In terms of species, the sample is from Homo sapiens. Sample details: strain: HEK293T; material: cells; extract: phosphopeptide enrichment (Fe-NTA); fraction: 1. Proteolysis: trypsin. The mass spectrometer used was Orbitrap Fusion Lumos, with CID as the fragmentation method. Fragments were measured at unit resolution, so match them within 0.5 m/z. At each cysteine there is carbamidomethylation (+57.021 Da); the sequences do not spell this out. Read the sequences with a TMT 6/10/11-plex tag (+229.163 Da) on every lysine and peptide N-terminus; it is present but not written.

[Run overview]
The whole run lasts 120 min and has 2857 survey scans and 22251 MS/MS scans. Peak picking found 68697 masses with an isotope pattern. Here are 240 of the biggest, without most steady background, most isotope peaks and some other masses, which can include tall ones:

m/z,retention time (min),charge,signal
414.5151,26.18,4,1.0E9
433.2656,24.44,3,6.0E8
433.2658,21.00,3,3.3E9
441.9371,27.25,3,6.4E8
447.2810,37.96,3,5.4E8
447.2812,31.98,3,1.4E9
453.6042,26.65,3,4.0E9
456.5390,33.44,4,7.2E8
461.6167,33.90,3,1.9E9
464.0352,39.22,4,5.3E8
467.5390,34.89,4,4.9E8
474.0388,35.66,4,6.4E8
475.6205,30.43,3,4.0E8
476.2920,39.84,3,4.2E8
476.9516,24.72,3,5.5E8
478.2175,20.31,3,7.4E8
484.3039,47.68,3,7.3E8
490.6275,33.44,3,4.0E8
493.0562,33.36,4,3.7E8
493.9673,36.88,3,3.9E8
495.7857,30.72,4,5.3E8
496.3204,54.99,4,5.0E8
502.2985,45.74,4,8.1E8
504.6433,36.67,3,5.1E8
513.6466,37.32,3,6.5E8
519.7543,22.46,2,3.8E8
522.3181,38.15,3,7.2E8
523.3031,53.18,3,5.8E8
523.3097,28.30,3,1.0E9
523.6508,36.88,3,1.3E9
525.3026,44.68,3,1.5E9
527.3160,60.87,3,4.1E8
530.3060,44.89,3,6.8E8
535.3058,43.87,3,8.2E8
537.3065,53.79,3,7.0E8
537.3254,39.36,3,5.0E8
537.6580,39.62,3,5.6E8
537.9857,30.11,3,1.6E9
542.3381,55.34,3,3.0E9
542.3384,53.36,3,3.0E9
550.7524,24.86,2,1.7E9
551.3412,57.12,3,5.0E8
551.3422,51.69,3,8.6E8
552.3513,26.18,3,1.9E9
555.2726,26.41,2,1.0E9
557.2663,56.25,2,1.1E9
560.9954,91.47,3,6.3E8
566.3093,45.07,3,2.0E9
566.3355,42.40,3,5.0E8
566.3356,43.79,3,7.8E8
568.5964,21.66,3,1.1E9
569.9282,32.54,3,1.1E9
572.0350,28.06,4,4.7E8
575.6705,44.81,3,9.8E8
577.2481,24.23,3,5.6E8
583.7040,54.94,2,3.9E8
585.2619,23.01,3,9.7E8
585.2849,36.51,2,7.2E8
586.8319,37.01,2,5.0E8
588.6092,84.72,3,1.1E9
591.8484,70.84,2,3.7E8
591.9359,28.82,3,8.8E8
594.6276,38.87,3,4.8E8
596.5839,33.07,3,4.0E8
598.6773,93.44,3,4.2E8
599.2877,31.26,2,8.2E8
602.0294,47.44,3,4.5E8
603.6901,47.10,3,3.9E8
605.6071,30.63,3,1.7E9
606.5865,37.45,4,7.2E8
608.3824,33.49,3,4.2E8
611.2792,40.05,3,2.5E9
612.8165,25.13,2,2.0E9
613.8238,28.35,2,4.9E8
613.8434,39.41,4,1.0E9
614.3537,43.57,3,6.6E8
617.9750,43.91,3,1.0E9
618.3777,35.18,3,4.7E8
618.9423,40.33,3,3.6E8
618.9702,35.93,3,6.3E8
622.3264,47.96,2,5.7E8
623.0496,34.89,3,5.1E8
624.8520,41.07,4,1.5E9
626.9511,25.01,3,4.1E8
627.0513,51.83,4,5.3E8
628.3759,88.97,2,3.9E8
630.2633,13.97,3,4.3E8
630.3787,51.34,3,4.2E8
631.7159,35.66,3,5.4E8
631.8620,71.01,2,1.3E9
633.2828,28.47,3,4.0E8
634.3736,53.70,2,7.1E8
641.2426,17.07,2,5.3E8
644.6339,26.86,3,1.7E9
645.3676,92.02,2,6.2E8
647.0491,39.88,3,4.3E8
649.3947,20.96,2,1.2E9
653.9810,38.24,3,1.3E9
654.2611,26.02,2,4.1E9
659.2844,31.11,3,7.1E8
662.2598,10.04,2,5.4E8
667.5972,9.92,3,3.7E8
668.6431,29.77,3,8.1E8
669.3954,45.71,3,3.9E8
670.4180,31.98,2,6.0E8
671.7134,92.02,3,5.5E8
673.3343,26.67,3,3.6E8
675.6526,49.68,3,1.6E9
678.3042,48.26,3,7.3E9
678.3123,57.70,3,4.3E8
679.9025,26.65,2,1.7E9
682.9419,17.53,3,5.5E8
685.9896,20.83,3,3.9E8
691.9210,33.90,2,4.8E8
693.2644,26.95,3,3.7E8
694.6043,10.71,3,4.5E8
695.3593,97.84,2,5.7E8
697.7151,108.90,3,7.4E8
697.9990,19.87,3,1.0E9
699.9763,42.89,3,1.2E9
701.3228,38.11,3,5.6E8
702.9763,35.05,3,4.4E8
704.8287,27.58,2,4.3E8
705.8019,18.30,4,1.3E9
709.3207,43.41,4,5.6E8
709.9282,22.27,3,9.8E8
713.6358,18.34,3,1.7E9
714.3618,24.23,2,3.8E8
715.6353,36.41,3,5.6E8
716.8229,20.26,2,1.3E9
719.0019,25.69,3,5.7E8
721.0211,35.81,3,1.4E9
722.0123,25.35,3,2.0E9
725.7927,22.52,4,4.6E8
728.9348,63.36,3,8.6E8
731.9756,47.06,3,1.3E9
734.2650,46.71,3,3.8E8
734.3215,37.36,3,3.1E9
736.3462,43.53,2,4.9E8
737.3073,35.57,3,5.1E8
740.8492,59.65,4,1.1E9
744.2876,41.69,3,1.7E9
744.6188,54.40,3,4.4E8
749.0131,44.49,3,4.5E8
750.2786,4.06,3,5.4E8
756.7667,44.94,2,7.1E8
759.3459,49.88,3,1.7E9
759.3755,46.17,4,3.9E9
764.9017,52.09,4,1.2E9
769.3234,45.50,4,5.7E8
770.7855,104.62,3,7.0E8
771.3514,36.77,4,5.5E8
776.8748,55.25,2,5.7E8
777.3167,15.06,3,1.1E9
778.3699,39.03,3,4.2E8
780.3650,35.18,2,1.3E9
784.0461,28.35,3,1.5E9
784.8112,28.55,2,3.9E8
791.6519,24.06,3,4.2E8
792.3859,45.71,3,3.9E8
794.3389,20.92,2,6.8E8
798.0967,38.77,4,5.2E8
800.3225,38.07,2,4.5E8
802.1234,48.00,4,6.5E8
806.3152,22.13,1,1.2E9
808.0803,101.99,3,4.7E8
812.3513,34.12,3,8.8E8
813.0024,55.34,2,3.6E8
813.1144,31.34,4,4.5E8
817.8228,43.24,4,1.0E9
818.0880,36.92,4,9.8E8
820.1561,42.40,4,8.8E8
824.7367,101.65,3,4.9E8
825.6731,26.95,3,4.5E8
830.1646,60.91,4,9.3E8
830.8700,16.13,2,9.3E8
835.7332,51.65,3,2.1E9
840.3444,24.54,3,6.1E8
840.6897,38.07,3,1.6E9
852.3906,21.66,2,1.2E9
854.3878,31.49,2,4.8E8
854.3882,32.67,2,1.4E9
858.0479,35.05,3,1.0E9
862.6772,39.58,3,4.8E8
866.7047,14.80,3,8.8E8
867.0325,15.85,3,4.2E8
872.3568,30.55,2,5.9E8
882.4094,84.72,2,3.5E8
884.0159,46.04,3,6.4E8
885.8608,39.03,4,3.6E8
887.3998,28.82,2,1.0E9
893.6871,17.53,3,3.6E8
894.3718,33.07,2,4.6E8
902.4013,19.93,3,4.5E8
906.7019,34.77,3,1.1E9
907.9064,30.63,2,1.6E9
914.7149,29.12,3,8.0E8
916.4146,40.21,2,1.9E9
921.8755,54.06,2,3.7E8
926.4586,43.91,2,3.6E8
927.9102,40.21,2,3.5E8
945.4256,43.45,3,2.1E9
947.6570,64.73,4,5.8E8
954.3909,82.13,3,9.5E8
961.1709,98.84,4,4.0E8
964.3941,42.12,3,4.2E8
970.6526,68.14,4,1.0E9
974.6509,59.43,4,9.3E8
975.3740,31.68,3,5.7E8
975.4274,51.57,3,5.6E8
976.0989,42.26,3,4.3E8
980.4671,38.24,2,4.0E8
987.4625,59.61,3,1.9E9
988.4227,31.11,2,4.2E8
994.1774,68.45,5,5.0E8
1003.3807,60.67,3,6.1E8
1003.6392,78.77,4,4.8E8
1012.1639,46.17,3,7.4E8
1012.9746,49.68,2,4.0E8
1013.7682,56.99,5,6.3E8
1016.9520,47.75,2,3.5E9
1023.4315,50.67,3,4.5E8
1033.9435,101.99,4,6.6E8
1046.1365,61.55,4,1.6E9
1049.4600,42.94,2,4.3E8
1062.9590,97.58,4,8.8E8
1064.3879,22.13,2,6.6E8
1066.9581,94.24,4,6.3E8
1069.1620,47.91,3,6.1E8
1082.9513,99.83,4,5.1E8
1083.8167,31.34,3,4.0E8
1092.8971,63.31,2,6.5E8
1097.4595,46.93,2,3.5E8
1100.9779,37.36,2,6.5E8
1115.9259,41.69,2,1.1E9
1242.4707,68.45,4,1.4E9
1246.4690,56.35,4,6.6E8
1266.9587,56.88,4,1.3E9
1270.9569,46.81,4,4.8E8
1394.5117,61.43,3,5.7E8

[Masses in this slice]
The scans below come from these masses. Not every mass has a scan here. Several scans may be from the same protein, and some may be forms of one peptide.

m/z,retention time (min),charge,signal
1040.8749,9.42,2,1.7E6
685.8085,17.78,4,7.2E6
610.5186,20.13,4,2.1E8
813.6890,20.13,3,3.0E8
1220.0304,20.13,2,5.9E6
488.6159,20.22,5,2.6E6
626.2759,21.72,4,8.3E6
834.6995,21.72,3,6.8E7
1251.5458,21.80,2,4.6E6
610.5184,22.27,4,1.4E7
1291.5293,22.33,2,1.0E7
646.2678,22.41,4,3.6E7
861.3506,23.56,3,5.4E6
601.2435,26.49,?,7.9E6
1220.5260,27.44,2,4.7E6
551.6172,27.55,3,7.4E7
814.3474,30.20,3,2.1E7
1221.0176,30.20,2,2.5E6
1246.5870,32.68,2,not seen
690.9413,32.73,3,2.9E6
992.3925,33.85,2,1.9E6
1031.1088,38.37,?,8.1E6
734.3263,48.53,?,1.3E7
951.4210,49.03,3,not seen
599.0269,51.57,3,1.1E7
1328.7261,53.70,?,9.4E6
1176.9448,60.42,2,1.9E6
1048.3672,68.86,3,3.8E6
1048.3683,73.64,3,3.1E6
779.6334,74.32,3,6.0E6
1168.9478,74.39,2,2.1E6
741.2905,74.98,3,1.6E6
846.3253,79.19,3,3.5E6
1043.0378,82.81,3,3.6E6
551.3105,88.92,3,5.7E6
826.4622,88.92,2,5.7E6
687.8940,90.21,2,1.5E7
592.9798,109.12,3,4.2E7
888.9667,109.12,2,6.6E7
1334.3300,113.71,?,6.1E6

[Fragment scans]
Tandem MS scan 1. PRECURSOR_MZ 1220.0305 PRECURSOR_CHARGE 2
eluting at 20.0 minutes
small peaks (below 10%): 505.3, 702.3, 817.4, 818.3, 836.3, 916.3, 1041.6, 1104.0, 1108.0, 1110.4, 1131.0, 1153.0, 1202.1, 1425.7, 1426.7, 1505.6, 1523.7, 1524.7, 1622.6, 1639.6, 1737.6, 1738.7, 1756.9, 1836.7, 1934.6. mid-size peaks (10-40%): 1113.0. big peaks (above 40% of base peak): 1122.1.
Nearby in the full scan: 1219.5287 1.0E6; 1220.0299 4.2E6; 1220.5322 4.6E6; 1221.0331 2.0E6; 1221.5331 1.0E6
Peaks accounted for: y2+ (505.3), y5+ (916.3), y11+ (1622.6), b2+ (702.3), b3+ (817.4), b5+ (1041.6), b9+ (1523.7), y11-H3PO4+ (1524.7), y12-H3PO4+ (1639.6), b6-H3PO4+ (1110.4), b9-H3PO4+ (1425.7), b9-H2O+ (1505.6), b12-H3PO4+ (1836.7), b9-H3PO4+ M+1 (1426.7)
Hits:
#1 KDDSHS[Phospho]AEDS[Phospho]EDEK: 0.85
#2 KDDS[Phospho]HSAEDS[Phospho]EDEK: 0.05
The site of the modification is ambiguous.

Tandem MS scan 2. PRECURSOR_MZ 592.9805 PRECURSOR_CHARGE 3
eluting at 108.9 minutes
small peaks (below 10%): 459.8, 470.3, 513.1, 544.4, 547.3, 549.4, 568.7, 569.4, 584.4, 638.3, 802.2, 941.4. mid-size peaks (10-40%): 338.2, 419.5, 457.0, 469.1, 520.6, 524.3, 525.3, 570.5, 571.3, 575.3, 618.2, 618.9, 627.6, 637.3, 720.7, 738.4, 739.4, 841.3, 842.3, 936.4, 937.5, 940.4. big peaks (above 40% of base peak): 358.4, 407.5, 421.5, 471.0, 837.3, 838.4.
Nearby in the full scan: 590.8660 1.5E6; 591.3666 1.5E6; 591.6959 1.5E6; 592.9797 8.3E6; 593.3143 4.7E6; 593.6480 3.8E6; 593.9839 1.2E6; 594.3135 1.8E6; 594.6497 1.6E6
Peaks accounted for: y2+ (338.2), y3+ (524.3), y4+ (637.3), y5+ (738.4), y6+ (837.3), y6++ (419.5), y7+ (936.4), y7++ (469.1), b5+ (841.3), b6+ (940.4), b6++ (471.0), b7++ (520.6), b8++ (570.5), b9++ (627.6), b10++ (720.7), b11++ (802.2), y7-H2O++ (459.8), b3-H3PO4+ (547.3), b9-H2O++ (618.2), y3+ M+1 (525.3), b5+ M+1 (842.3)
Hits:
#1 AYT[Phospho]PVVVTLWYR: 0.85
#2 AY[Phospho]TPVVVTLWYR: 0.10
The site of the modification is ambiguous.

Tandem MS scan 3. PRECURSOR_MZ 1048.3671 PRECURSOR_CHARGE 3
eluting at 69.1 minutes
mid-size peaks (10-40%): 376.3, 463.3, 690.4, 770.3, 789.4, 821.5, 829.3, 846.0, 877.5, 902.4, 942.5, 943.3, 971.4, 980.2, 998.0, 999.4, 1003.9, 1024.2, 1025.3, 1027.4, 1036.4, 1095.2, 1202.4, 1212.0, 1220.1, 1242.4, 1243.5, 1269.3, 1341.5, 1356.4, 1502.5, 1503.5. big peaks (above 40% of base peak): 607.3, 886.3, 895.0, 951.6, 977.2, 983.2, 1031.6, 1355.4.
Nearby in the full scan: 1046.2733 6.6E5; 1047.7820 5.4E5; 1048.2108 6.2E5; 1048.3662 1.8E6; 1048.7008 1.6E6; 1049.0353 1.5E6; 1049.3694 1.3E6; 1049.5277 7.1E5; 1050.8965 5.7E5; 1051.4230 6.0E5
Peaks accounted for: y1+ (376.3), y2+ (463.3), y4+ (607.3), y5+ (770.3), y12++ (821.5), y13++ (895.0), y14++ (951.6), y15++ (1025.3), b6+ (980.2), b7+ (1095.2), b8+ (1242.4), b9+ (1355.4), b10+ (1502.5), b18++ (1269.3), y13-H3PO4++ (846.0), y14-H3PO4++ (902.4), y14-H2O++ (942.5), b18-H3PO4++ (1220.1), b8+ M+1 (1243.5), b9+ M+1 (1356.4), b10+ M+1 (1503.5)
Hits:
#1 DS[Phospho]GS[Phospho]DEDFLM[Oxidation]EDDDDS[Phospho]DYGSSK: 0.85
#2 anything else: 0.15

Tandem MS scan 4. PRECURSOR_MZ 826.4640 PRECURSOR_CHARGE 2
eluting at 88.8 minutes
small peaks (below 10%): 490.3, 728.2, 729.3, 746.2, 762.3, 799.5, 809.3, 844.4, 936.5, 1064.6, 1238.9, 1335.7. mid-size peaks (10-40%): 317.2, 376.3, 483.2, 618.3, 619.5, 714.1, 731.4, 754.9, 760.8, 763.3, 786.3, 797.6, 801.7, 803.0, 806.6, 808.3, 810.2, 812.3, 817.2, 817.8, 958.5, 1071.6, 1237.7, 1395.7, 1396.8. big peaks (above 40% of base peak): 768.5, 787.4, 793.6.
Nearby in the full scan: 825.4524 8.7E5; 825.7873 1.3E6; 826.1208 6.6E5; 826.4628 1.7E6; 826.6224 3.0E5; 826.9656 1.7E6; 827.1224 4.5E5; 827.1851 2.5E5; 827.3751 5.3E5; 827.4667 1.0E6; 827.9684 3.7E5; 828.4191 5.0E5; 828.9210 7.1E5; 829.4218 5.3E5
Peaks accounted for: y1+ (376.3), y2+ (490.3), y3+ (618.3), y4+ (731.4), y5+ (844.4), y6+ (958.5), y7+ (1071.6), y9+ (1335.7), b1+ (317.2), b5+ (808.3), y9-H3PO4+ (1237.7), b3-H3PO4+ (483.2), b7-H3PO4+ (936.5), b8-H3PO4+ (1064.6), parent-H2O++ (817.8), b5+ M+1 (809.3)
Hits:
#1 SPS[Phospho]LNLLQNK: 0.95

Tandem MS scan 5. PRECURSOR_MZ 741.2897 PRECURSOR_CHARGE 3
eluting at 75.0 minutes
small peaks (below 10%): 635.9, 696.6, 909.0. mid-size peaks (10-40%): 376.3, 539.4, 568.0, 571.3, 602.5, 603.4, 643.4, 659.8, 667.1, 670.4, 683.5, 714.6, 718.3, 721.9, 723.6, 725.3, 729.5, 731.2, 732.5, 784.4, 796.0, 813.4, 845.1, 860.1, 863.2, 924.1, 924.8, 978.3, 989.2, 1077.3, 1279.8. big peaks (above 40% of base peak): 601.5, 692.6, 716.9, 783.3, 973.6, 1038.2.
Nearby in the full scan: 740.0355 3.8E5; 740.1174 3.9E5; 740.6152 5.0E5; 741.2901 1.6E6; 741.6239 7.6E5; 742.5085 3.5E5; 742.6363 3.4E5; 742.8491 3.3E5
Peaks accounted for: b3+ (603.4), b5+ (863.2), b6+ (978.3), b7+ (1077.3), b8++ (568.0), b13++ (909.0), b14++ (973.6), b15++ (1038.2), b10-H3PO4++ (667.1), b11-H3PO4++ (731.2), b12-H3PO4++ (796.0), b13-H3PO4++ (860.1), b14-H3PO4++ (924.8), b15-H3PO4++ (989.2), b12++ or b5-H2O+ (845.1)
Hits:
#1 EMLMEDVGS[Phospho]EEEQEEE: 0.90

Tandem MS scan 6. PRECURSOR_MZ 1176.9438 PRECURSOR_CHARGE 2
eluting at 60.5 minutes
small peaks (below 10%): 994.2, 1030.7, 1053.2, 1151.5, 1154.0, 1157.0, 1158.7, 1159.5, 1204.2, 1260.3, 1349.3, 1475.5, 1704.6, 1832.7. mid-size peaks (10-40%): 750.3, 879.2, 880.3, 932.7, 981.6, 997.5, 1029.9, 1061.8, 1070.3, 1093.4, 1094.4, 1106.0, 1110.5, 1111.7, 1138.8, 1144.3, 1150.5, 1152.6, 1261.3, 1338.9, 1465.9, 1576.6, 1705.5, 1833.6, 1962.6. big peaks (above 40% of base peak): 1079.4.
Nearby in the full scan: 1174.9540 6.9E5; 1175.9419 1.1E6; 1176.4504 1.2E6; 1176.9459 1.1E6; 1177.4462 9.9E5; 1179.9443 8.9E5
Peaks accounted for: y10+ (1260.3), b4+ (750.3), b5+ (879.2), b6+ (994.2), b7+ (1093.4), b8+ (1150.5), b12+ (1704.6), b13+ (1832.7), y11-H3PO4+ (1261.3), b7+ M+1 (1094.4), b8+ M+1 (1151.5)
Hits:
#1 EM[Oxidation]LMEDVGS[Phospho]EEEQEEED: 0.70
#2 EMLM[Oxidation]EDVGS[Phospho]EEEQEEED: 0.20
The site of the modification is ambiguous.

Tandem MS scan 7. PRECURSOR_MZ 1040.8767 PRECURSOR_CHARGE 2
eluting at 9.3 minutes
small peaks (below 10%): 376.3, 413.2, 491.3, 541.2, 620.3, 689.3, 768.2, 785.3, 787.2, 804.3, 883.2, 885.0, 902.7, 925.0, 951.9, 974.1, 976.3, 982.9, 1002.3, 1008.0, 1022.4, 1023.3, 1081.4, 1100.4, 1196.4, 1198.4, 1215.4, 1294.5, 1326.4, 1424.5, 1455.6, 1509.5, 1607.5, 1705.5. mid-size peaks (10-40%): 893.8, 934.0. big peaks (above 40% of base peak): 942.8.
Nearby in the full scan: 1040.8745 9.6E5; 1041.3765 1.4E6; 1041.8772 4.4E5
Peaks accounted for: y1+ (376.3), y2+ (491.3), y3+ (620.3), y4+ (787.2), y7+ (1198.4), b4+ (768.2), b5+ (883.2), b8+ (1294.5), b11+ (1705.5), y4-H3PO4+ (689.3), y5-H3PO4+ (804.3), y7-H3PO4+ (1100.4), y8-H3PO4+ (1215.4), y9-H2O+ (1424.5), b2-H3PO4+ (413.2), b3-H3PO4+ (541.2), b5-H3PO4+ (785.3), b7-H3PO4+ (1081.4), b8-H3PO4+ (1196.4), b11-H3PO4+ (1607.5)
Hits:
#1 NS[Phospho]QEDS[Phospho]EDS[Phospho]EDK: 0.90

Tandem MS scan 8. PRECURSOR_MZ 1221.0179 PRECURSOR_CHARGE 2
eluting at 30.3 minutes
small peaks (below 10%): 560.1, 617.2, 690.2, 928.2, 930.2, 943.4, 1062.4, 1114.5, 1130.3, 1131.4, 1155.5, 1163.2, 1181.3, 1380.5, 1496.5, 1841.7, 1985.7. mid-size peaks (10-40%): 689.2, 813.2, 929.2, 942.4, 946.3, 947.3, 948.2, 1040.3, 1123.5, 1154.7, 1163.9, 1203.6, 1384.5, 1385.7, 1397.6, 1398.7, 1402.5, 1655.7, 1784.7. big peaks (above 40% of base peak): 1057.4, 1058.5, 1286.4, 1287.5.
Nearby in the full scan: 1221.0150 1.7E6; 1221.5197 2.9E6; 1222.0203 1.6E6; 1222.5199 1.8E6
Peaks accounted for: y6+ (689.2), y8+ (946.3), y12+ (1384.5), b3+ (560.1), b4+ (617.2), b6+ (813.2), b7+ (942.4), b8+ (1057.4), b9+ (1114.5), b11+ (1380.5), y8-H2O+ (928.2), y10-H3PO4+ (1130.3), y12-H3PO4+ (1286.4), b8-NH3+ (1040.3), b12-H3PO4+ (1397.6), y6+ M+1 (690.2), b7+ M+1 (943.4), b12-H3PO4+ M+1 (1398.7)
Hits:
#1 ENSGPVEN[Deamidated]GVS[Phospho]DQEGEEQAR: 0.85
#2 anything else: 0.15

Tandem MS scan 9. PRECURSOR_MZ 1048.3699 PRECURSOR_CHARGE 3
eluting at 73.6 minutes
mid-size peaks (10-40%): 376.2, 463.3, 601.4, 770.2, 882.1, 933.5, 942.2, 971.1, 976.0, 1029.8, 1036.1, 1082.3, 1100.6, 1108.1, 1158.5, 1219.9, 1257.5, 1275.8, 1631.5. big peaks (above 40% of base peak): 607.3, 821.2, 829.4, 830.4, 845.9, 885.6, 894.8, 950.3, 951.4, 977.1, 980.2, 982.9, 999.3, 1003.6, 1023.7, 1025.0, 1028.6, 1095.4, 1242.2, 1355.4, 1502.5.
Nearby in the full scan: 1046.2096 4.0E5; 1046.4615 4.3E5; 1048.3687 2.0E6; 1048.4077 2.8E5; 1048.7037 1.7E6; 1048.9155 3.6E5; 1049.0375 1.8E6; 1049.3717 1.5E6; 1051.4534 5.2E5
Same precursor as scan 3, but 4 min later. Recurring here: that scan's y1+, y2+, y4+, y5+, y12++, y13++, y14++ and y15++.
Peaks accounted for: y1+ (376.2), y2+ (463.3), y4+ (607.3), y5+ (770.2), y6+ (885.6), y12++ (821.2), y13++ (894.8), y14++ (951.4), y15++ (1025.0), y16++ (1082.3), b6+ (980.2), b7+ (1095.4), b8+ (1242.2), b9+ (1355.4), b10+ (1502.5), b11+ (1631.5), y13-H3PO4++ (845.9), y15-H3PO4++ (976.0), b9-H3PO4+ (1257.5), b18-H3PO4++ (1219.9), b13-H3PO4++ or b6-H3PO4+ (882.1)
Hits:
#1 DS[Phospho]GS[Phospho]DEDFLM[Oxidation]EDDDDS[Phospho]DYGSSK: 0.95

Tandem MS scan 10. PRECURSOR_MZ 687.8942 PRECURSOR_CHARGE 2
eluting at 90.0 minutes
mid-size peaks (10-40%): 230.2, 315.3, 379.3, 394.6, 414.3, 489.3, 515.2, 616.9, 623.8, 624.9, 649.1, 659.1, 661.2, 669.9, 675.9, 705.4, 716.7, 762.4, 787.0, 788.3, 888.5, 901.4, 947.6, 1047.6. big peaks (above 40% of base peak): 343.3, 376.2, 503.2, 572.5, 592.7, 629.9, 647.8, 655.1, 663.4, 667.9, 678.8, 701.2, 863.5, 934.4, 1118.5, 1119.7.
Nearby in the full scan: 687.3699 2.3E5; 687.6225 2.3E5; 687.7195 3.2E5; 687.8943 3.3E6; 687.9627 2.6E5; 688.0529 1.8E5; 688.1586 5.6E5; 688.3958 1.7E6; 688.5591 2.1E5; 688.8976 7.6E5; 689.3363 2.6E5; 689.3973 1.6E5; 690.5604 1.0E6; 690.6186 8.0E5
Peaks accounted for: y1+ (376.2), y2+ (489.3), b1+ (343.3), b2+ (414.3), b3+ (515.2), b4+ (572.5), y4-H3PO4+ (705.4), y5-H3PO4+ (762.4), y6-H3PO4+ (863.5), y7-H3PO4+ (934.4), b6-H3PO4+ (788.3), b7-H3PO4+ (901.4), a1+ (315.3), parent-H2O++ (678.8)
Hits:
#1 IATGS[Phospho]FLK: 0.95

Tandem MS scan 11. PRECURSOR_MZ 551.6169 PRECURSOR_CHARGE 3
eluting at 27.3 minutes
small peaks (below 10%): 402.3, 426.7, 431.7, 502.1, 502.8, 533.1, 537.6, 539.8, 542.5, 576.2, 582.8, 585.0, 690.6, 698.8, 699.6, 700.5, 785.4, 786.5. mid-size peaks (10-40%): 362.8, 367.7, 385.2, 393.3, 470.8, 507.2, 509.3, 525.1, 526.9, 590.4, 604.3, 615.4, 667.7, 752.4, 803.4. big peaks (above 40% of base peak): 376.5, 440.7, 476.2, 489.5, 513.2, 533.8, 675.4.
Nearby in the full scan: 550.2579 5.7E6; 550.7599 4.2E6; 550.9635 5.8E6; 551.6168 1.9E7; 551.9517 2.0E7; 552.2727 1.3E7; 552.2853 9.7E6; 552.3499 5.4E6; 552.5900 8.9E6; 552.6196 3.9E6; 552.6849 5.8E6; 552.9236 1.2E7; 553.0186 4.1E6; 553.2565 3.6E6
Peaks accounted for: y3+ (604.3), y4+ (675.4), y5+ (803.4), y5++ (402.3), y6++ (470.8), b8++ (525.1), b9++ (582.8), b5-H3PO4+ (615.4), b6-H3PO4+ (752.4), b7-H3PO4++ (440.7), b8-H3PO4++ (476.2), b9-H3PO4++ (533.8), b10-H3PO4++ (590.4), y1+ or b6-H3PO4++ (376.5), y2+ or b7++ (489.5)
Hits:
#1 S[Phospho]ASASHQADIK: 0.40
#2 SAS[Phospho]ASHQADIK: 0.40
#3 SASAS[Phospho]HQADIK: 0.15
The site of the modification is ambiguous.

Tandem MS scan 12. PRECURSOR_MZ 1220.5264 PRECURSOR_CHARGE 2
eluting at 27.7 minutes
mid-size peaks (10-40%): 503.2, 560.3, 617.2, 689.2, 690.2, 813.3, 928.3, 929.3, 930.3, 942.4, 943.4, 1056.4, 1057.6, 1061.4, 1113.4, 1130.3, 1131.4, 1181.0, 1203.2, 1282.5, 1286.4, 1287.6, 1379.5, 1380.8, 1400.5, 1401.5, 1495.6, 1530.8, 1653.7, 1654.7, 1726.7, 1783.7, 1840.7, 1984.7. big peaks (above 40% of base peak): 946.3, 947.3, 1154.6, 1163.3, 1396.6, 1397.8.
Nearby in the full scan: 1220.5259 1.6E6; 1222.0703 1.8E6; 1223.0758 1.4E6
Relative to scan 8, this peptide measures about 0.98 Da lighter. The peaks in common include scan 8's b3+, b4+, b6+, b7+, y6+ and y8+.
Peaks accounted for: y4+ (503.2), y6+ (689.2), y8+ (946.3), y9+ (1061.4), y15+ (1726.7), b3+ (560.3), b4+ (617.2), b6+ (813.3), b7+ (942.4), b8+ (1056.4), b9+ (1113.4), b11+ (1379.5), y8-H2O+ (928.3), y8-NH3+ (929.3), y10-H3PO4+ (1130.3), y12-H3PO4+ (1286.4), y13-H3PO4+ (1400.5), b12-H3PO4+ (1396.6), b14-H3PO4+ (1653.7), y8-NH3+ M+1 (930.3), b7+ M+1 (943.4), y8+ M+1 (947.3)
Hits:
#1 ENSGPVENGVS[Phospho]DQEGEEQAR: 0.99

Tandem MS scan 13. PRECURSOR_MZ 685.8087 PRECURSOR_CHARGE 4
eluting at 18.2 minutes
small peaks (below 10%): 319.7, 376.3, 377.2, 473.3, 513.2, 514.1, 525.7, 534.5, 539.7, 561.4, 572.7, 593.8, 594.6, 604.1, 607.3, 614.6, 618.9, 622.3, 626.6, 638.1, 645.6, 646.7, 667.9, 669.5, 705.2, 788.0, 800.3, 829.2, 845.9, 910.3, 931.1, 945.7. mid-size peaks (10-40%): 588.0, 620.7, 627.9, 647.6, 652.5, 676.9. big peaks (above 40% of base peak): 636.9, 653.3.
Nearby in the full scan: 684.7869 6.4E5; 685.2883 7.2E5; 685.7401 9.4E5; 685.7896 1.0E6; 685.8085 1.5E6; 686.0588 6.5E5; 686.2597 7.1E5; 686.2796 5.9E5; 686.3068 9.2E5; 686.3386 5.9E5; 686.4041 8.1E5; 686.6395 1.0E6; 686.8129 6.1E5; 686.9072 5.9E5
Peaks accounted for: y1+ (376.3), y9++ (788.0), y12++ (945.7)
Hits:
#1 DDS[Phospho]HSAEDSEDEKEDHK: 0.45
#2 DDSHS[Phospho]AEDSEDEKEDHK: 0.45
The site of the modification is ambiguous.

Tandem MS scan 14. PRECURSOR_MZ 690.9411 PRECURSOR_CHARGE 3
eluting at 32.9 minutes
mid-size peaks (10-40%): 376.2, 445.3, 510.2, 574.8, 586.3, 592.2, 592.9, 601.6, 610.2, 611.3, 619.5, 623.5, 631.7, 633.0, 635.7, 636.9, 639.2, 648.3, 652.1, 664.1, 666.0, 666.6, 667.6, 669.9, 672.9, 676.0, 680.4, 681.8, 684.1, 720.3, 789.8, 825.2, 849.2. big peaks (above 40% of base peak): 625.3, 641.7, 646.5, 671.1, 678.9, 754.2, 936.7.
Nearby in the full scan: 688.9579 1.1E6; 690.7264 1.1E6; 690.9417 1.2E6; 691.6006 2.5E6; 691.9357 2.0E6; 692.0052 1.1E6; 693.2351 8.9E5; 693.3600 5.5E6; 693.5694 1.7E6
Peaks accounted for: y4+ (510.2), y5+ (639.2), y6+ (754.2), y7+ (825.2), y11++ (676.0), b2+ (445.3), b3+ (592.2), b4+ (720.3), b5+ (849.2), b8++ (623.5), b8-H3PO4++ (574.8), b9-H3PO4++ (610.2), b12-H3PO4++ (789.8)
Hits:
#1 SQFQES[Phospho]DDADEDYGR: 0.99

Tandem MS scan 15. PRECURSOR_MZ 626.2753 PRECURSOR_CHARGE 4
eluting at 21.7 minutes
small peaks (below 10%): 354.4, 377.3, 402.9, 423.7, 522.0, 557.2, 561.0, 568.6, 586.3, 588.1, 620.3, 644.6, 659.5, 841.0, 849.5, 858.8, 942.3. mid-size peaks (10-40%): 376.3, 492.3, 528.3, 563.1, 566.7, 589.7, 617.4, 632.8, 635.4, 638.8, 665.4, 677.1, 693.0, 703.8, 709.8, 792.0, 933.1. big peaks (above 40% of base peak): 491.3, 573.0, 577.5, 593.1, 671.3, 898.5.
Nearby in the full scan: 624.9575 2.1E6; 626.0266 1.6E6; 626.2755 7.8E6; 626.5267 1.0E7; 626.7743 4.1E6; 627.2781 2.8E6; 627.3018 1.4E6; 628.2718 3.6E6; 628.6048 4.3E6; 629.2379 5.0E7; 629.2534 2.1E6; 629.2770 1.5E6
Against scan 7, this peptide measures about 421.33 Da heavier. Recurring here: that scan's y1+, y2+ and y3+.
Peaks accounted for: y1+ (376.3), y2+ (491.3), y3+ (620.3), y4++ (354.4), y8++ (617.4), b7++ (635.4), b8++ (693.0), b10++ (841.0), b11++ (898.5), y8-H3PO4++ (568.6), y9-H3PO4++ (632.8), b6-H3PO4++ (522.0), b7-H3PO4++ (586.3), b10-H3PO4++ (792.0), b11-H3PO4++ (849.5), b12-H2O++ (933.1), y1+ M+1 (377.3), y2+ M+1 (492.3)
Hits:
#1 SGKNS[Phospho]QEDS[Phospho]EDSEDK: 0.60
#2 S[Phospho]GKNSQEDS[Phospho]EDSEDK: 0.25
#3 SGKNS[Phospho]QEDSEDS[Phospho]EDK: 0.05
The site of the modification is ambiguous.

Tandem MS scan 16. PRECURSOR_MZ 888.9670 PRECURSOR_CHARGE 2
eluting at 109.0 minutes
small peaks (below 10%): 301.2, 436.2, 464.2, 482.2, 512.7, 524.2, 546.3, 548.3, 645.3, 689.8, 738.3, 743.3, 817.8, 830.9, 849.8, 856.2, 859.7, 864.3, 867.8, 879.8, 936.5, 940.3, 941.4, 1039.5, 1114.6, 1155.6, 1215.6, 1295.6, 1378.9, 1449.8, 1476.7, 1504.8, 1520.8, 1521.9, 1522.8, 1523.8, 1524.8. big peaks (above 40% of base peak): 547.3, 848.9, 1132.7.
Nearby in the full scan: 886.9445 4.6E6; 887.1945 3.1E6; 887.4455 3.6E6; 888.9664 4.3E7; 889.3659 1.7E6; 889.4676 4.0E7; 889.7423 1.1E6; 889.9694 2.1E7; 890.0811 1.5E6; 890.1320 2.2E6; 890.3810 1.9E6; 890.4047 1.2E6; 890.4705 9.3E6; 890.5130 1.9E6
The same neutral mass as scan 2, at another charge and at about the same time. Recurring here: scan 2's y3+, y5+ and y7+.
Peaks accounted for: y3+ (524.2), y5+ (738.3), y7+ (936.5), y9+ (1132.7), b1+ (301.2), b2+ (464.2), b3+ (645.3), b7+ (1039.5), y9-H2O+ (1114.6), y10-H3PO4+ (1215.6), y10-H2O+ (1295.6), y11-H3PO4+ (1378.9), b3-H3PO4+ (547.3), b5-H3PO4+ (743.3), b9-H3PO4+ (1155.6), b11-H3PO4+ (1504.8), a2+ (436.2), parent-H2O++ (879.8), b3-H3PO4+ M+1 (548.3)
Hits:
#1 AYT[Phospho]PVVVTLWYR: 0.99

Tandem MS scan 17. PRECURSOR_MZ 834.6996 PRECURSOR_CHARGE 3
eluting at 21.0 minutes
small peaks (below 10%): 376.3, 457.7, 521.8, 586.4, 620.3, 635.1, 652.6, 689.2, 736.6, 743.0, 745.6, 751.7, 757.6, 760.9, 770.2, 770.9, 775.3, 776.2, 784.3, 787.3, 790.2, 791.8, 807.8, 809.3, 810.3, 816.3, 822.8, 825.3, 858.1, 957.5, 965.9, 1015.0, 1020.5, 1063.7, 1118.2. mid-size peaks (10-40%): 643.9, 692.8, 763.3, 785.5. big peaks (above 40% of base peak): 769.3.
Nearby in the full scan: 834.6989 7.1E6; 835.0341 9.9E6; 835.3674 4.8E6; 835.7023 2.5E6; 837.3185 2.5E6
Peaks accounted for: y1+ (376.3), y4+ (787.3), y7+ (1118.2), b8++ (692.8), y4-H3PO4+ (689.2), y4-H2O+ (769.3), y7-H3PO4+ (1020.5), b5-H3PO4++ (457.7), b6-H3PO4++ (521.8), b7-H3PO4++ (586.4), b8-H3PO4++ (643.9), b10-H3PO4++ (751.7), b11-H3PO4++ (809.3), b14-H3PO4++ (1015.0)
Hits:
#1 S[Phospho]GKNSQEDSEDS[Phospho]EDK: 0.60
#2 SGKNS[Phospho]QEDSEDS[Phospho]EDK: 0.40
The site of the modification is ambiguous.

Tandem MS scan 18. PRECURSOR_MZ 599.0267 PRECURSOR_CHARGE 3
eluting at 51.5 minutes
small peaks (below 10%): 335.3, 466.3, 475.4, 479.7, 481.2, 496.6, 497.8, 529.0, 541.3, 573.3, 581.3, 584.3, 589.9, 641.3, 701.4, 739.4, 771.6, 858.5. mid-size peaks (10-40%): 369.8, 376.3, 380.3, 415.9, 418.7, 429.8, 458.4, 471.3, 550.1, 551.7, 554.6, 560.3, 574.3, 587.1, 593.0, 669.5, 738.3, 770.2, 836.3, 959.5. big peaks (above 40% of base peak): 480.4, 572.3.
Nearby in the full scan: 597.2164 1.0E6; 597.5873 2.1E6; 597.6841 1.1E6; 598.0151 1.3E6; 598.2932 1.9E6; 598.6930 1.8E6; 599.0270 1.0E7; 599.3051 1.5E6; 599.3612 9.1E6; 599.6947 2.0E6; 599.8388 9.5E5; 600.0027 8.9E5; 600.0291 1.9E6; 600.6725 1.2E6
Peaks accounted for: y1+ (376.3), y2+ (475.4), y3+ (572.3), y5+ (836.3), y5++ (418.7), b3++ (380.3), b4+ (858.5), b4++ (429.8), b5+ (959.5), b5++ (480.4), b6++ (529.0), y5-H3PO4+ (738.3), y5-H3PO4++ (369.8), y8-H2O++ (560.3), b5-H2O++ (471.3), b9-H2O++ (701.4), parent-H2O+++ (593.0), y3+ M+1 (573.3)
Hits:
#1 KATVTPS[Phospho]PVK: 0.99

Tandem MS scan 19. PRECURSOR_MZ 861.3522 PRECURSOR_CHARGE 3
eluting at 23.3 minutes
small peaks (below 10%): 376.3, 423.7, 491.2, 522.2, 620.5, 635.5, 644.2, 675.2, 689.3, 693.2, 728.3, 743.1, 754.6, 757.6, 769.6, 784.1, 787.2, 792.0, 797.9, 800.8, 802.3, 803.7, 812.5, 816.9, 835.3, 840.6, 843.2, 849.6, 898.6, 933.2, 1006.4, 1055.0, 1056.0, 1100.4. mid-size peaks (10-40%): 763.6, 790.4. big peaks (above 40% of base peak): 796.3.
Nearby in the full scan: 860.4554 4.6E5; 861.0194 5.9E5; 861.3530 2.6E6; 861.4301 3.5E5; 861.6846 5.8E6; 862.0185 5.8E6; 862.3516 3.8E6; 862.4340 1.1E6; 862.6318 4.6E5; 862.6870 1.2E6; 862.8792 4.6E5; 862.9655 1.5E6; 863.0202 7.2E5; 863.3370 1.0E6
Compared with scan 7, this peptide measures about 501.30 Da heavier. Shared peaks include that scan's y1+, y3+ and y4+.
Peaks accounted for: y1+ (376.3), y3+ (620.5), y4+ (787.2), b7++ (635.5), b11++ (898.6), y7-H3PO4+ (1100.4), b8-H3PO4++ (644.2), b10-H3PO4++ (792.0), b11-H3PO4++ (849.6)
Hits:
#1 SGKNS[Phospho]QEDS[Phospho]EDS[Phospho]EDK: 0.60
#2 S[Phospho]GKNSQEDS[Phospho]EDS[Phospho]EDK: 0.25
#3 S[Phospho]GKNS[Phospho]QEDSEDS[Phospho]EDK: 0.05
The site of the modification is ambiguous.

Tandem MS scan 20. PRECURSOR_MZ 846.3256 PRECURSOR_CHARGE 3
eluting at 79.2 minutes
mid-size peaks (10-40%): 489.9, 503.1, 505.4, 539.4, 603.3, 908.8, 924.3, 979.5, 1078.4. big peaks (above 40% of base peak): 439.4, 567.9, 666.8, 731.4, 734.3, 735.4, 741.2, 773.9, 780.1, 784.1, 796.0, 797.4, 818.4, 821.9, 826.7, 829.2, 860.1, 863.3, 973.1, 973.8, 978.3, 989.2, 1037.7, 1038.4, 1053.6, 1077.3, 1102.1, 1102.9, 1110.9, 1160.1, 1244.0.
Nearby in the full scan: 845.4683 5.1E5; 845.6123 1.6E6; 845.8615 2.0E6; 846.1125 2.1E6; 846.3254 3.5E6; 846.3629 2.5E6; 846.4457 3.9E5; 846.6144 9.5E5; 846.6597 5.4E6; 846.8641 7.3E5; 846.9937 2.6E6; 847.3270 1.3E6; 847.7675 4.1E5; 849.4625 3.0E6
Compared with scan 5, this peptide measures about 315.11 Da heavier. Shared peaks include scan 5's b3+, b5+, b7+, b13++, b14++ and b15++.
Peaks accounted for: b3+ (603.3), b4+ (734.3), b5+ (863.3), b7+ (1077.3), b13++ (908.8), b14++ (973.8), b15++ (1037.7), b17++ (1160.1), b10-H3PO4++ (666.8), b11-H3PO4++ (731.4), b12-H3PO4++ (796.0), b16-H3PO4++ (1053.6), b17-H3PO4++ (1110.9), y8+ or b6+ (978.3), b7+ M+1 (1078.4)
Hits:
#1 EMLMEDVGS[Phospho]EEEQEEEDEA: 0.90

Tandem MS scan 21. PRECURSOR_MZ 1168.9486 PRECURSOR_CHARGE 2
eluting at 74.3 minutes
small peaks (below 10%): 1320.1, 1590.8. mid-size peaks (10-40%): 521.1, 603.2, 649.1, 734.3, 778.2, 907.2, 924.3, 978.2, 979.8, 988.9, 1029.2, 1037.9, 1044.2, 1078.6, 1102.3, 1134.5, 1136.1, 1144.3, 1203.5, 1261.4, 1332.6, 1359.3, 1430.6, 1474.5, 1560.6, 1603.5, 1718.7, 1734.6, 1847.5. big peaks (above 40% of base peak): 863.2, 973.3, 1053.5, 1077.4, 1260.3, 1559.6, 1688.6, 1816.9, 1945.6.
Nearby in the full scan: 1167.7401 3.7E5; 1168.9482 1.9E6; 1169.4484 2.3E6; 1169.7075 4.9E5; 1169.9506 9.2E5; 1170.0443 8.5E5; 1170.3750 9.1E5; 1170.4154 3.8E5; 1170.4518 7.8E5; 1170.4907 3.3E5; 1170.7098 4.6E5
Compared with scan 5, this peptide measures about 115.04 Da heavier. Shared peaks include scan 5's b3+, b5+, b6+ and b7+.
Peaks accounted for: y4+ (521.1), y5+ (649.1), y6+ (778.2), y7+ (907.2), y10+ (1260.3), y11+ (1359.3), y12+ (1474.5), y13+ (1603.5), y14+ (1734.6), y15+ (1847.5), b3+ (603.2), b4+ (734.3), b5+ (863.2), b6+ (978.2), b7+ (1077.4), b8+ (1134.5), b10+ (1430.6), b11+ (1559.6), b12+ (1688.6), b14+ (1945.6), b9-H3PO4+ (1203.5), b10-H3PO4+ (1332.6), b13-H3PO4+ (1718.7), b7+ M+1 (1078.6), b11+ M+1 (1560.6)
Hits:
#1 EMLMEDVGS[Phospho]EEEQEEED: 0.99

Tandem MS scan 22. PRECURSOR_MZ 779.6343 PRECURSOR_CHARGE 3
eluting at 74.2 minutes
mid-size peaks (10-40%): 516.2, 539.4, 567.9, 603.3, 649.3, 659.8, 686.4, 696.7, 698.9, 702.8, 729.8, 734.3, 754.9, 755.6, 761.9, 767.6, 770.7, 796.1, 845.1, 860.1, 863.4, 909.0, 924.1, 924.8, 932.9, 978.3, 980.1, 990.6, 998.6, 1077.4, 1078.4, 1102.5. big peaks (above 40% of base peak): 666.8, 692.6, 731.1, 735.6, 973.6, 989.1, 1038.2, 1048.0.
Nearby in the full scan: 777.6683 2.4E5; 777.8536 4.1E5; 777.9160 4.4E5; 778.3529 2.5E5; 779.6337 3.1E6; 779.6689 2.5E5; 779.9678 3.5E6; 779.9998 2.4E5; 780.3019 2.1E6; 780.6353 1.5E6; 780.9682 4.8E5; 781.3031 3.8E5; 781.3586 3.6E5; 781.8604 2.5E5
The same neutral mass as scan 21, at another charge and at about the same time. Recurring here: scan 21's b3+, b4+, b5+, b6+, b7+ and y5+.
Peaks accounted for: y5+ (649.3), b3+ (603.3), b4+ (734.3), b5+ (863.4), b6+ (978.3), b7+ (1077.4), b8++ (567.9), b12++ (845.1), b13++ (909.0), b14++ (973.6), b15++ (1038.2), b16++ (1102.5), b10-H3PO4++ (666.8), b12-H3PO4++ (796.1), b13-H3PO4++ (860.1), b15-H3PO4++ (989.1), b7+ M+1 (1078.4)
Hits:
#1 EMLMEDVGS[Phospho]EEEQEEED: 0.90

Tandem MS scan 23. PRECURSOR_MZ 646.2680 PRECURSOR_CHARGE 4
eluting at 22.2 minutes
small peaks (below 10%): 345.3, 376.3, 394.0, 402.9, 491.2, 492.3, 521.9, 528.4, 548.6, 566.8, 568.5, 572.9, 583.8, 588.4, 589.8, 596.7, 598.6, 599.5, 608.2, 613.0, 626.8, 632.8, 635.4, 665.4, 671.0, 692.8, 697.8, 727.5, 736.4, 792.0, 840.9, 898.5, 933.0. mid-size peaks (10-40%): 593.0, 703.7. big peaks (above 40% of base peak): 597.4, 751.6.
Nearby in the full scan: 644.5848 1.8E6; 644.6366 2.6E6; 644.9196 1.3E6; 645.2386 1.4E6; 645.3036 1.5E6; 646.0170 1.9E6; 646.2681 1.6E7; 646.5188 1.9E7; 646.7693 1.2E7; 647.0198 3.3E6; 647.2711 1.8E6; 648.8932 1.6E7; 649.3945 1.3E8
Peaks accounted for: y1+ (376.3), y2+ (491.2), b7++ (635.4), b8++ (692.8), b11++ (898.5), y5-H3PO4++ (402.9), b10-H3PO4++ (792.0), b12-H3PO4++ (933.0), a3+ or b14-H3PO4+++ (703.7), y2+ M+1 (492.3)
Hits:
#1 SGKNS[Phospho]QEDS[Phospho]EDS[Phospho]EDK: 0.60
#2 S[Phospho]GKNSQEDS[Phospho]EDS[Phospho]EDK: 0.30
The site of the modification is ambiguous.

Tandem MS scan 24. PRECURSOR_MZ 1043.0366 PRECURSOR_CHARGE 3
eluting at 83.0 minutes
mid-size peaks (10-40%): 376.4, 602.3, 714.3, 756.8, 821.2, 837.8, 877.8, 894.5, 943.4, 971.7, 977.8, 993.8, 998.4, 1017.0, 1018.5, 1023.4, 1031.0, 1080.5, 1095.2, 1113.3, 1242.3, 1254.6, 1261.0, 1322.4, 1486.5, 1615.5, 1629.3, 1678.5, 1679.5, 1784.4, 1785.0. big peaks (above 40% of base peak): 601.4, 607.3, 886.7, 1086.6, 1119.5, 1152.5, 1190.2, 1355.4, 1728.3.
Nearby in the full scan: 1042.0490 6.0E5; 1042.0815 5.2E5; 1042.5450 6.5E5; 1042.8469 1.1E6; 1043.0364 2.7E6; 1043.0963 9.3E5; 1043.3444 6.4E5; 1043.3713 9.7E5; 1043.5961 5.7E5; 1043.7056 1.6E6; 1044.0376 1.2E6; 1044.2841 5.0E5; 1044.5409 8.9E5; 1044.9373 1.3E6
Against scan 3, this peptide measures about 15.99 Da lighter. The peaks in common include that scan's b7+, b8+, b9+, y4+ and y12++. Shifted by that mass, divided by the ion's charge: that scan's b10+ to 1486.5, b18++ to 1261.0, y13++ to 886.7, y14++ to 943.4, y15++ to 1017.0.
Peaks accounted for: y4+ (607.3), y11++ (756.8), y12++ (821.2), y13++ (886.7), y14++ (943.4), y15++ (1017.0), b7+ (1095.2), b8+ (1242.3), b9+ (1355.4), b10+ (1486.5), b11+ (1615.5), b18++ (1261.0), y13-H3PO4++ (837.8), y13-H2O++ (877.8), y14-H3PO4++ (894.5), b14-H2O++ (971.7), b16-H2O++ or b16-NH3++ (1113.3)
Hits:
#1 DS[Phospho]GS[Phospho]DEDFLMEDDDDS[Phospho]DYGSSK: 0.75
#2 anything else: 0.25

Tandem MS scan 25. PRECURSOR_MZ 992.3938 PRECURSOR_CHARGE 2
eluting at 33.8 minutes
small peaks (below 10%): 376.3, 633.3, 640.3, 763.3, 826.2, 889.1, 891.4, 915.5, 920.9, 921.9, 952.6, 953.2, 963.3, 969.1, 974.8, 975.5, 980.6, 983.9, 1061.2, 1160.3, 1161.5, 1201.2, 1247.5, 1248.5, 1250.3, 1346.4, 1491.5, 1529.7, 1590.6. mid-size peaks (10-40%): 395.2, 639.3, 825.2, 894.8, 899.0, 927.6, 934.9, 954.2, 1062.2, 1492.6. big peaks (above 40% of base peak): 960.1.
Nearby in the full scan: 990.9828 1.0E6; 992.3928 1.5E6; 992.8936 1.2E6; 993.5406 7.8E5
Compared with scan 14, this peptide measures about 87.03 Da lighter. Shared peaks include scan 14's y5+ and y7+. Shifted by that mass: scan 14's b4+ to 633.3 (b3+ here).
Peaks accounted for: y3+ (395.2), y5+ (639.3), y7+ (825.2), b3+ (633.3), b7-H3PO4+ (1061.2), b9-H3PO4+ (1247.5), b11-H3PO4+ (1491.5), y5+ M+1 (640.3), y7+ M+1 (826.2)
Hits:
#1 QFQES[Phospho]DDADEDYGR: 0.85
#2 anything else: 0.15

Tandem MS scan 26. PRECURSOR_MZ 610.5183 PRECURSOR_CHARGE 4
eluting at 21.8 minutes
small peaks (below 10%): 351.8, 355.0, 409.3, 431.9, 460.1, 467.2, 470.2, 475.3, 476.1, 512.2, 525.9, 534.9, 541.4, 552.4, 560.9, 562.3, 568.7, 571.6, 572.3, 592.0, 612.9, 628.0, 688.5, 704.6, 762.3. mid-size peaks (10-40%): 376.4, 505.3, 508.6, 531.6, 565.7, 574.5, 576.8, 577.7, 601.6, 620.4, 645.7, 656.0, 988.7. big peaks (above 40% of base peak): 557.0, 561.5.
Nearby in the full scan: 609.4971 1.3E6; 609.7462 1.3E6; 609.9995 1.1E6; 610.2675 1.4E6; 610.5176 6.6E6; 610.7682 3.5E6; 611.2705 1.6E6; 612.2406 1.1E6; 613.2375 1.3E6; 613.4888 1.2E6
Peaks accounted for: y1+ (376.4), y2+ (505.3), y3+ (620.4), b2++ (351.8), b3++ (409.3), b5++ (561.5), b8++ (704.6), b9++ (762.3), b12+++ (645.7), y6-H3PO4++ (467.2), b5-H3PO4++ (512.2), b8-H3PO4++ (656.0), y7-H3PO4++ or b10-H3PO4+++ (531.6)
Hits:
#1 KDDS[Phospho]HSAEDS[Phospho]EDEK: 0.80
#2 KDDSHS[Phospho]AEDS[Phospho]EDEK: 0.15
The site of the modification is ambiguous.

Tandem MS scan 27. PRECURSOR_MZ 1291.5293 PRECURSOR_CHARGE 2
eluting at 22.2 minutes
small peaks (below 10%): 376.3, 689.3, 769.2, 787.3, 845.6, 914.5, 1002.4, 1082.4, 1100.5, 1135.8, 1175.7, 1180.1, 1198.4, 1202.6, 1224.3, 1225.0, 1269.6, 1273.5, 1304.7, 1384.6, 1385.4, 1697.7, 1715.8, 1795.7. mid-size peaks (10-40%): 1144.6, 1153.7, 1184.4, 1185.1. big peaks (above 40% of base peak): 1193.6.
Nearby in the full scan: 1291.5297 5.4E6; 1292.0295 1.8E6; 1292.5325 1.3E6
Against scan 7, this peptide measures about 501.31 Da heavier. Recurring here: scan 7's y1+, y4+ and y7+. Moved by the same mass: that scan's b4+ to 1269.6 (b7+ here), b5+ to 1384.6 (b8+ here), b8+ to 1795.7 (b11+ here).
Peaks accounted for: y1+ (376.3), y4+ (787.3), y7+ (1198.4), b4+ (845.6), b7+ (1269.6), b8+ (1384.6), b11+ (1795.7), y4-H3PO4+ (689.3), y7-H3PO4+ (1100.5), b5-H3PO4+ (914.5), b11-H3PO4+ (1697.7), b8+ M+1 (1385.4)
Hits:
#1 SGKNS[Phospho]QEDS[Phospho]EDS[Phospho]EDK: 0.80
#2 S[Phospho]GKNSQEDS[Phospho]EDS[Phospho]EDK: 0.10
The site of the modification is ambiguous.

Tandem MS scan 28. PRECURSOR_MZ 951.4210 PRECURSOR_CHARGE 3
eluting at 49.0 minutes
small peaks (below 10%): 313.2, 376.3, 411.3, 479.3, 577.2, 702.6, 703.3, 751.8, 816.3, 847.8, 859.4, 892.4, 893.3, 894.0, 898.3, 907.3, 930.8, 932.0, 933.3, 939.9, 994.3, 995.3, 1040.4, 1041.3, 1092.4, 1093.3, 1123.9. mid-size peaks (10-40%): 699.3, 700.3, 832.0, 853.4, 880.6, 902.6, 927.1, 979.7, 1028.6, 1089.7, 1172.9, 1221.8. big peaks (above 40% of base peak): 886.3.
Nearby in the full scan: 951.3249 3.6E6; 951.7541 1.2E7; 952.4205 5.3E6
Peaks accounted for: y1+ (376.3), y4+ (699.3), y7+ (1092.4), y14++ (1089.7), y16++ (1221.8), b1+ (411.3), b8++ (751.8), b9++ (816.3), b12++ (994.3), y12-H2O++ (853.4), b3-H3PO4+ (577.2), b8-H3PO4++ (703.3), b10-H3PO4++ (832.0), b11-H3PO4++ (880.6), b13-H3PO4++ (1028.6), y15++ or y16-H3PO4++ (1172.9), y4+ M+1 (700.3), y7+ M+1 (1093.3)
Hits:
#1 T[Phospho]PS[Phospho]PKEEDEEPES[Phospho]PPEK: 0.99

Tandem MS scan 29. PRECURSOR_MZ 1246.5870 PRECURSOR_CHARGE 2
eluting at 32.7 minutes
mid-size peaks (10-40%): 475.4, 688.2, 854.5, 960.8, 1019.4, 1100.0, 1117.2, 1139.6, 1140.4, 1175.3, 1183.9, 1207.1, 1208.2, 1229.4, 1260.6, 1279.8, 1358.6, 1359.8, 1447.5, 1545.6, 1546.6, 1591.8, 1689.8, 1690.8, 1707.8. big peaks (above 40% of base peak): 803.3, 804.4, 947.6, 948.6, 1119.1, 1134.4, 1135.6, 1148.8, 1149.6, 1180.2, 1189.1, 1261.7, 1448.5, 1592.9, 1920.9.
Peaks accounted for: y2+ (475.4), y4+ (947.6), y7+ (1358.6), y10+ (1689.8), b4+ (688.2), b5+ (803.3), b7+ (1019.4), b8+ (1134.4), b11+ (1545.6), y7-H3PO4+ (1260.6), y10-H3PO4+ (1591.8), b8-NH3+ (1117.2), b11-H3PO4+ (1447.5), b13-H3PO4++ (960.8), b5+ M+1 (804.4), y4+ M+1 (948.6)
Hits:
#1 NSQEDSEDS[Phospho]EDKDVK: 0.90

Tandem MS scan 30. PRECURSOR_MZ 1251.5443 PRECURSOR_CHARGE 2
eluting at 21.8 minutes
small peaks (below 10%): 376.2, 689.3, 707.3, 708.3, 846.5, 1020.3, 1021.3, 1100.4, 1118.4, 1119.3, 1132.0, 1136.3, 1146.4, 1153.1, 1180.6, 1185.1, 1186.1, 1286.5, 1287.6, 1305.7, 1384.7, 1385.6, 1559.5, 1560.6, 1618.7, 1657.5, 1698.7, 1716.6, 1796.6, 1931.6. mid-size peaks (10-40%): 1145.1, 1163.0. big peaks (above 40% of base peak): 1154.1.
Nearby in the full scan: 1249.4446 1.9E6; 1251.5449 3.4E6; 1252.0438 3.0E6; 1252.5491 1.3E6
Peaks accounted for: y1+ (376.2), y4+ (707.3), y7+ (1118.4), y11+ (1657.5), b8+ (1384.7), y4-H2O+ (689.3), y7-H3PO4+ (1020.3), y7-H2O+ (1100.4), y11-H3PO4+ (1559.5), b8-H3PO4+ (1286.5), y4+ M+1 (708.3), y7+ M+1 (1119.3), b8-H3PO4+ M+1 (1287.6), y11-H3PO4+ M+1 (1560.6)
Hits:
#1 SGKNS[Phospho]QEDS[Phospho]EDSEDK: 0.55
#2 SGKNS[Phospho]QEDSEDS[Phospho]EDK: 0.25
#3 anything else: 0.20
The site of the modification is ambiguous.

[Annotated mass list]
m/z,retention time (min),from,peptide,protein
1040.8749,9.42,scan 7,NS[Phospho]QEDS[Phospho]EDS[Phospho]EDK,NUCKS1
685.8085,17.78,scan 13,DDS[Phospho]HSAEDSEDEKEDHK (site uncertain),NUCKS1
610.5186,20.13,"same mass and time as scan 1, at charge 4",KDDSHS[Phospho]AEDS[Phospho]EDEK (site uncertain),NUCKS1
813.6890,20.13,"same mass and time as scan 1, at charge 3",KDDSHS[Phospho]AEDS[Phospho]EDEK (site uncertain),NUCKS1
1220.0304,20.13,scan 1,KDDSHS[Phospho]AEDS[Phospho]EDEK (site uncertain),NUCKS1
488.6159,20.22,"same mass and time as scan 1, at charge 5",KDDSHS[Phospho]AEDS[Phospho]EDEK (site uncertain),NUCKS1
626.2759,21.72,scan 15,SGKNS[Phospho]QEDS[Phospho]EDSEDK (site uncertain),NUCKS1
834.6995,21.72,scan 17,S[Phospho]GKNSQEDSEDS[Phospho]EDK (site uncertain),NUCKS1
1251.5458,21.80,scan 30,SGKNS[Phospho]QEDS[Phospho]EDSEDK (site uncertain),NUCKS1
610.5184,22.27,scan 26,KDDS[Phospho]HSAEDS[Phospho]EDEK (site uncertain),NUCKS1
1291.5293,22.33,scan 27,SGKNS[Phospho]QEDS[Phospho]EDS[Phospho]EDK (site uncertain),NUCKS1
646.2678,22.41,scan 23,SGKNS[Phospho]QEDS[Phospho]EDS[Phospho]EDK (site uncertain),NUCKS1
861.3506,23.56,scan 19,SGKNS[Phospho]QEDS[Phospho]EDS[Phospho]EDK (site uncertain),NUCKS1
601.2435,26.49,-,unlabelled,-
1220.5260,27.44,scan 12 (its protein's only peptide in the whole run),ENSGPVENGVS[Phospho]DQEGEEQAR,GEMIN5 (rests on one peptide)
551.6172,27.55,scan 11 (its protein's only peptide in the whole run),S[Phospho]ASASHQADIK (site uncertain),LBR (rests on one peptide)
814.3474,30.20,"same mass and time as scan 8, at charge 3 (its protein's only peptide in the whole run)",ENSGPVEN[Deamidated]GVS[Phospho]DQEGEEQAR,GEMIN5 (rests on one peptide)
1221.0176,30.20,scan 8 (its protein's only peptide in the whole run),ENSGPVEN[Deamidated]GVS[Phospho]DQEGEEQAR,GEMIN5 (rests on one peptide)
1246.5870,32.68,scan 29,NSQEDSEDS[Phospho]EDKDVK,NUCKS1
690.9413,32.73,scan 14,SQFQES[Phospho]DDADEDYGR,NUCKS1
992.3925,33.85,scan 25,QFQES[Phospho]DDADEDYGR,NUCKS1
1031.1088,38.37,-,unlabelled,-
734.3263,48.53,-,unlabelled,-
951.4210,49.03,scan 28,T[Phospho]PS[Phospho]PKEEDEEPES[Phospho]PPEK,NUCKS1
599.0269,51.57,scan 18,KATVTPS[Phospho]PVK,NUCKS1
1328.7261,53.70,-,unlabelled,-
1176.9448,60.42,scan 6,EM[Oxidation]LMEDVGS[Phospho]EEEQEEED (site uncertain),NUCKS1
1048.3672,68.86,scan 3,DS[Phospho]GS[Phospho]DEDFLM[Oxidation]EDDDDS[Phospho]DYGSSK,NUCKS1
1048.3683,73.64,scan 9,DS[Phospho]GS[Phospho]DEDFLM[Oxidation]EDDDDS[Phospho]DYGSSK,NUCKS1
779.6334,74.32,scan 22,EMLMEDVGS[Phospho]EEEQEEED,NUCKS1
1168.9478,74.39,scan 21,EMLMEDVGS[Phospho]EEEQEEED,NUCKS1
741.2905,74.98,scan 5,EMLMEDVGS[Phospho]EEEQEEE,NUCKS1
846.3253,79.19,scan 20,EMLMEDVGS[Phospho]EEEQEEEDEA,NUCKS1
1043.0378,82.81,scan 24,DS[Phospho]GS[Phospho]DEDFLMEDDDDS[Phospho]DYGSSK (uncertain),"NUCKS1, if the peptide is right"
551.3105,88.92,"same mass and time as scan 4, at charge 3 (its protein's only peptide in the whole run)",SPS[Phospho]LNLLQNK,RIPK2 (rests on one peptide)
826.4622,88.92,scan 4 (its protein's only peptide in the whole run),SPS[Phospho]LNLLQNK,RIPK2 (rests on one peptide)
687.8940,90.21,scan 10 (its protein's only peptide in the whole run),IATGS[Phospho]FLK,PAICS (rests on one peptide)
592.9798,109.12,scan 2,AYT[Phospho]PVVVTLWYR (site uncertain),CDK11B
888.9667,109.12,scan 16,AYT[Phospho]PVVVTLWYR,CDK11B
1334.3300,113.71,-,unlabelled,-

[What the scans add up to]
- Scans 1, 3, 5, 6, 7, 9, 13, 14, 15, 17, 18, 19, 20, 21, 22, 23, 25, 26, 27, 28, 29 and 30: 13 peptides of Nuclear ubiquitous casein and cyclin-dependent kinase substrate 1 (NUCKS1, Q9H1E3). These scans cover residues 14-28, 50-67, 70-87, 105-123, 129-150, 175-184 and 202-218 of its 243 residues. Scan 24 may belong here too.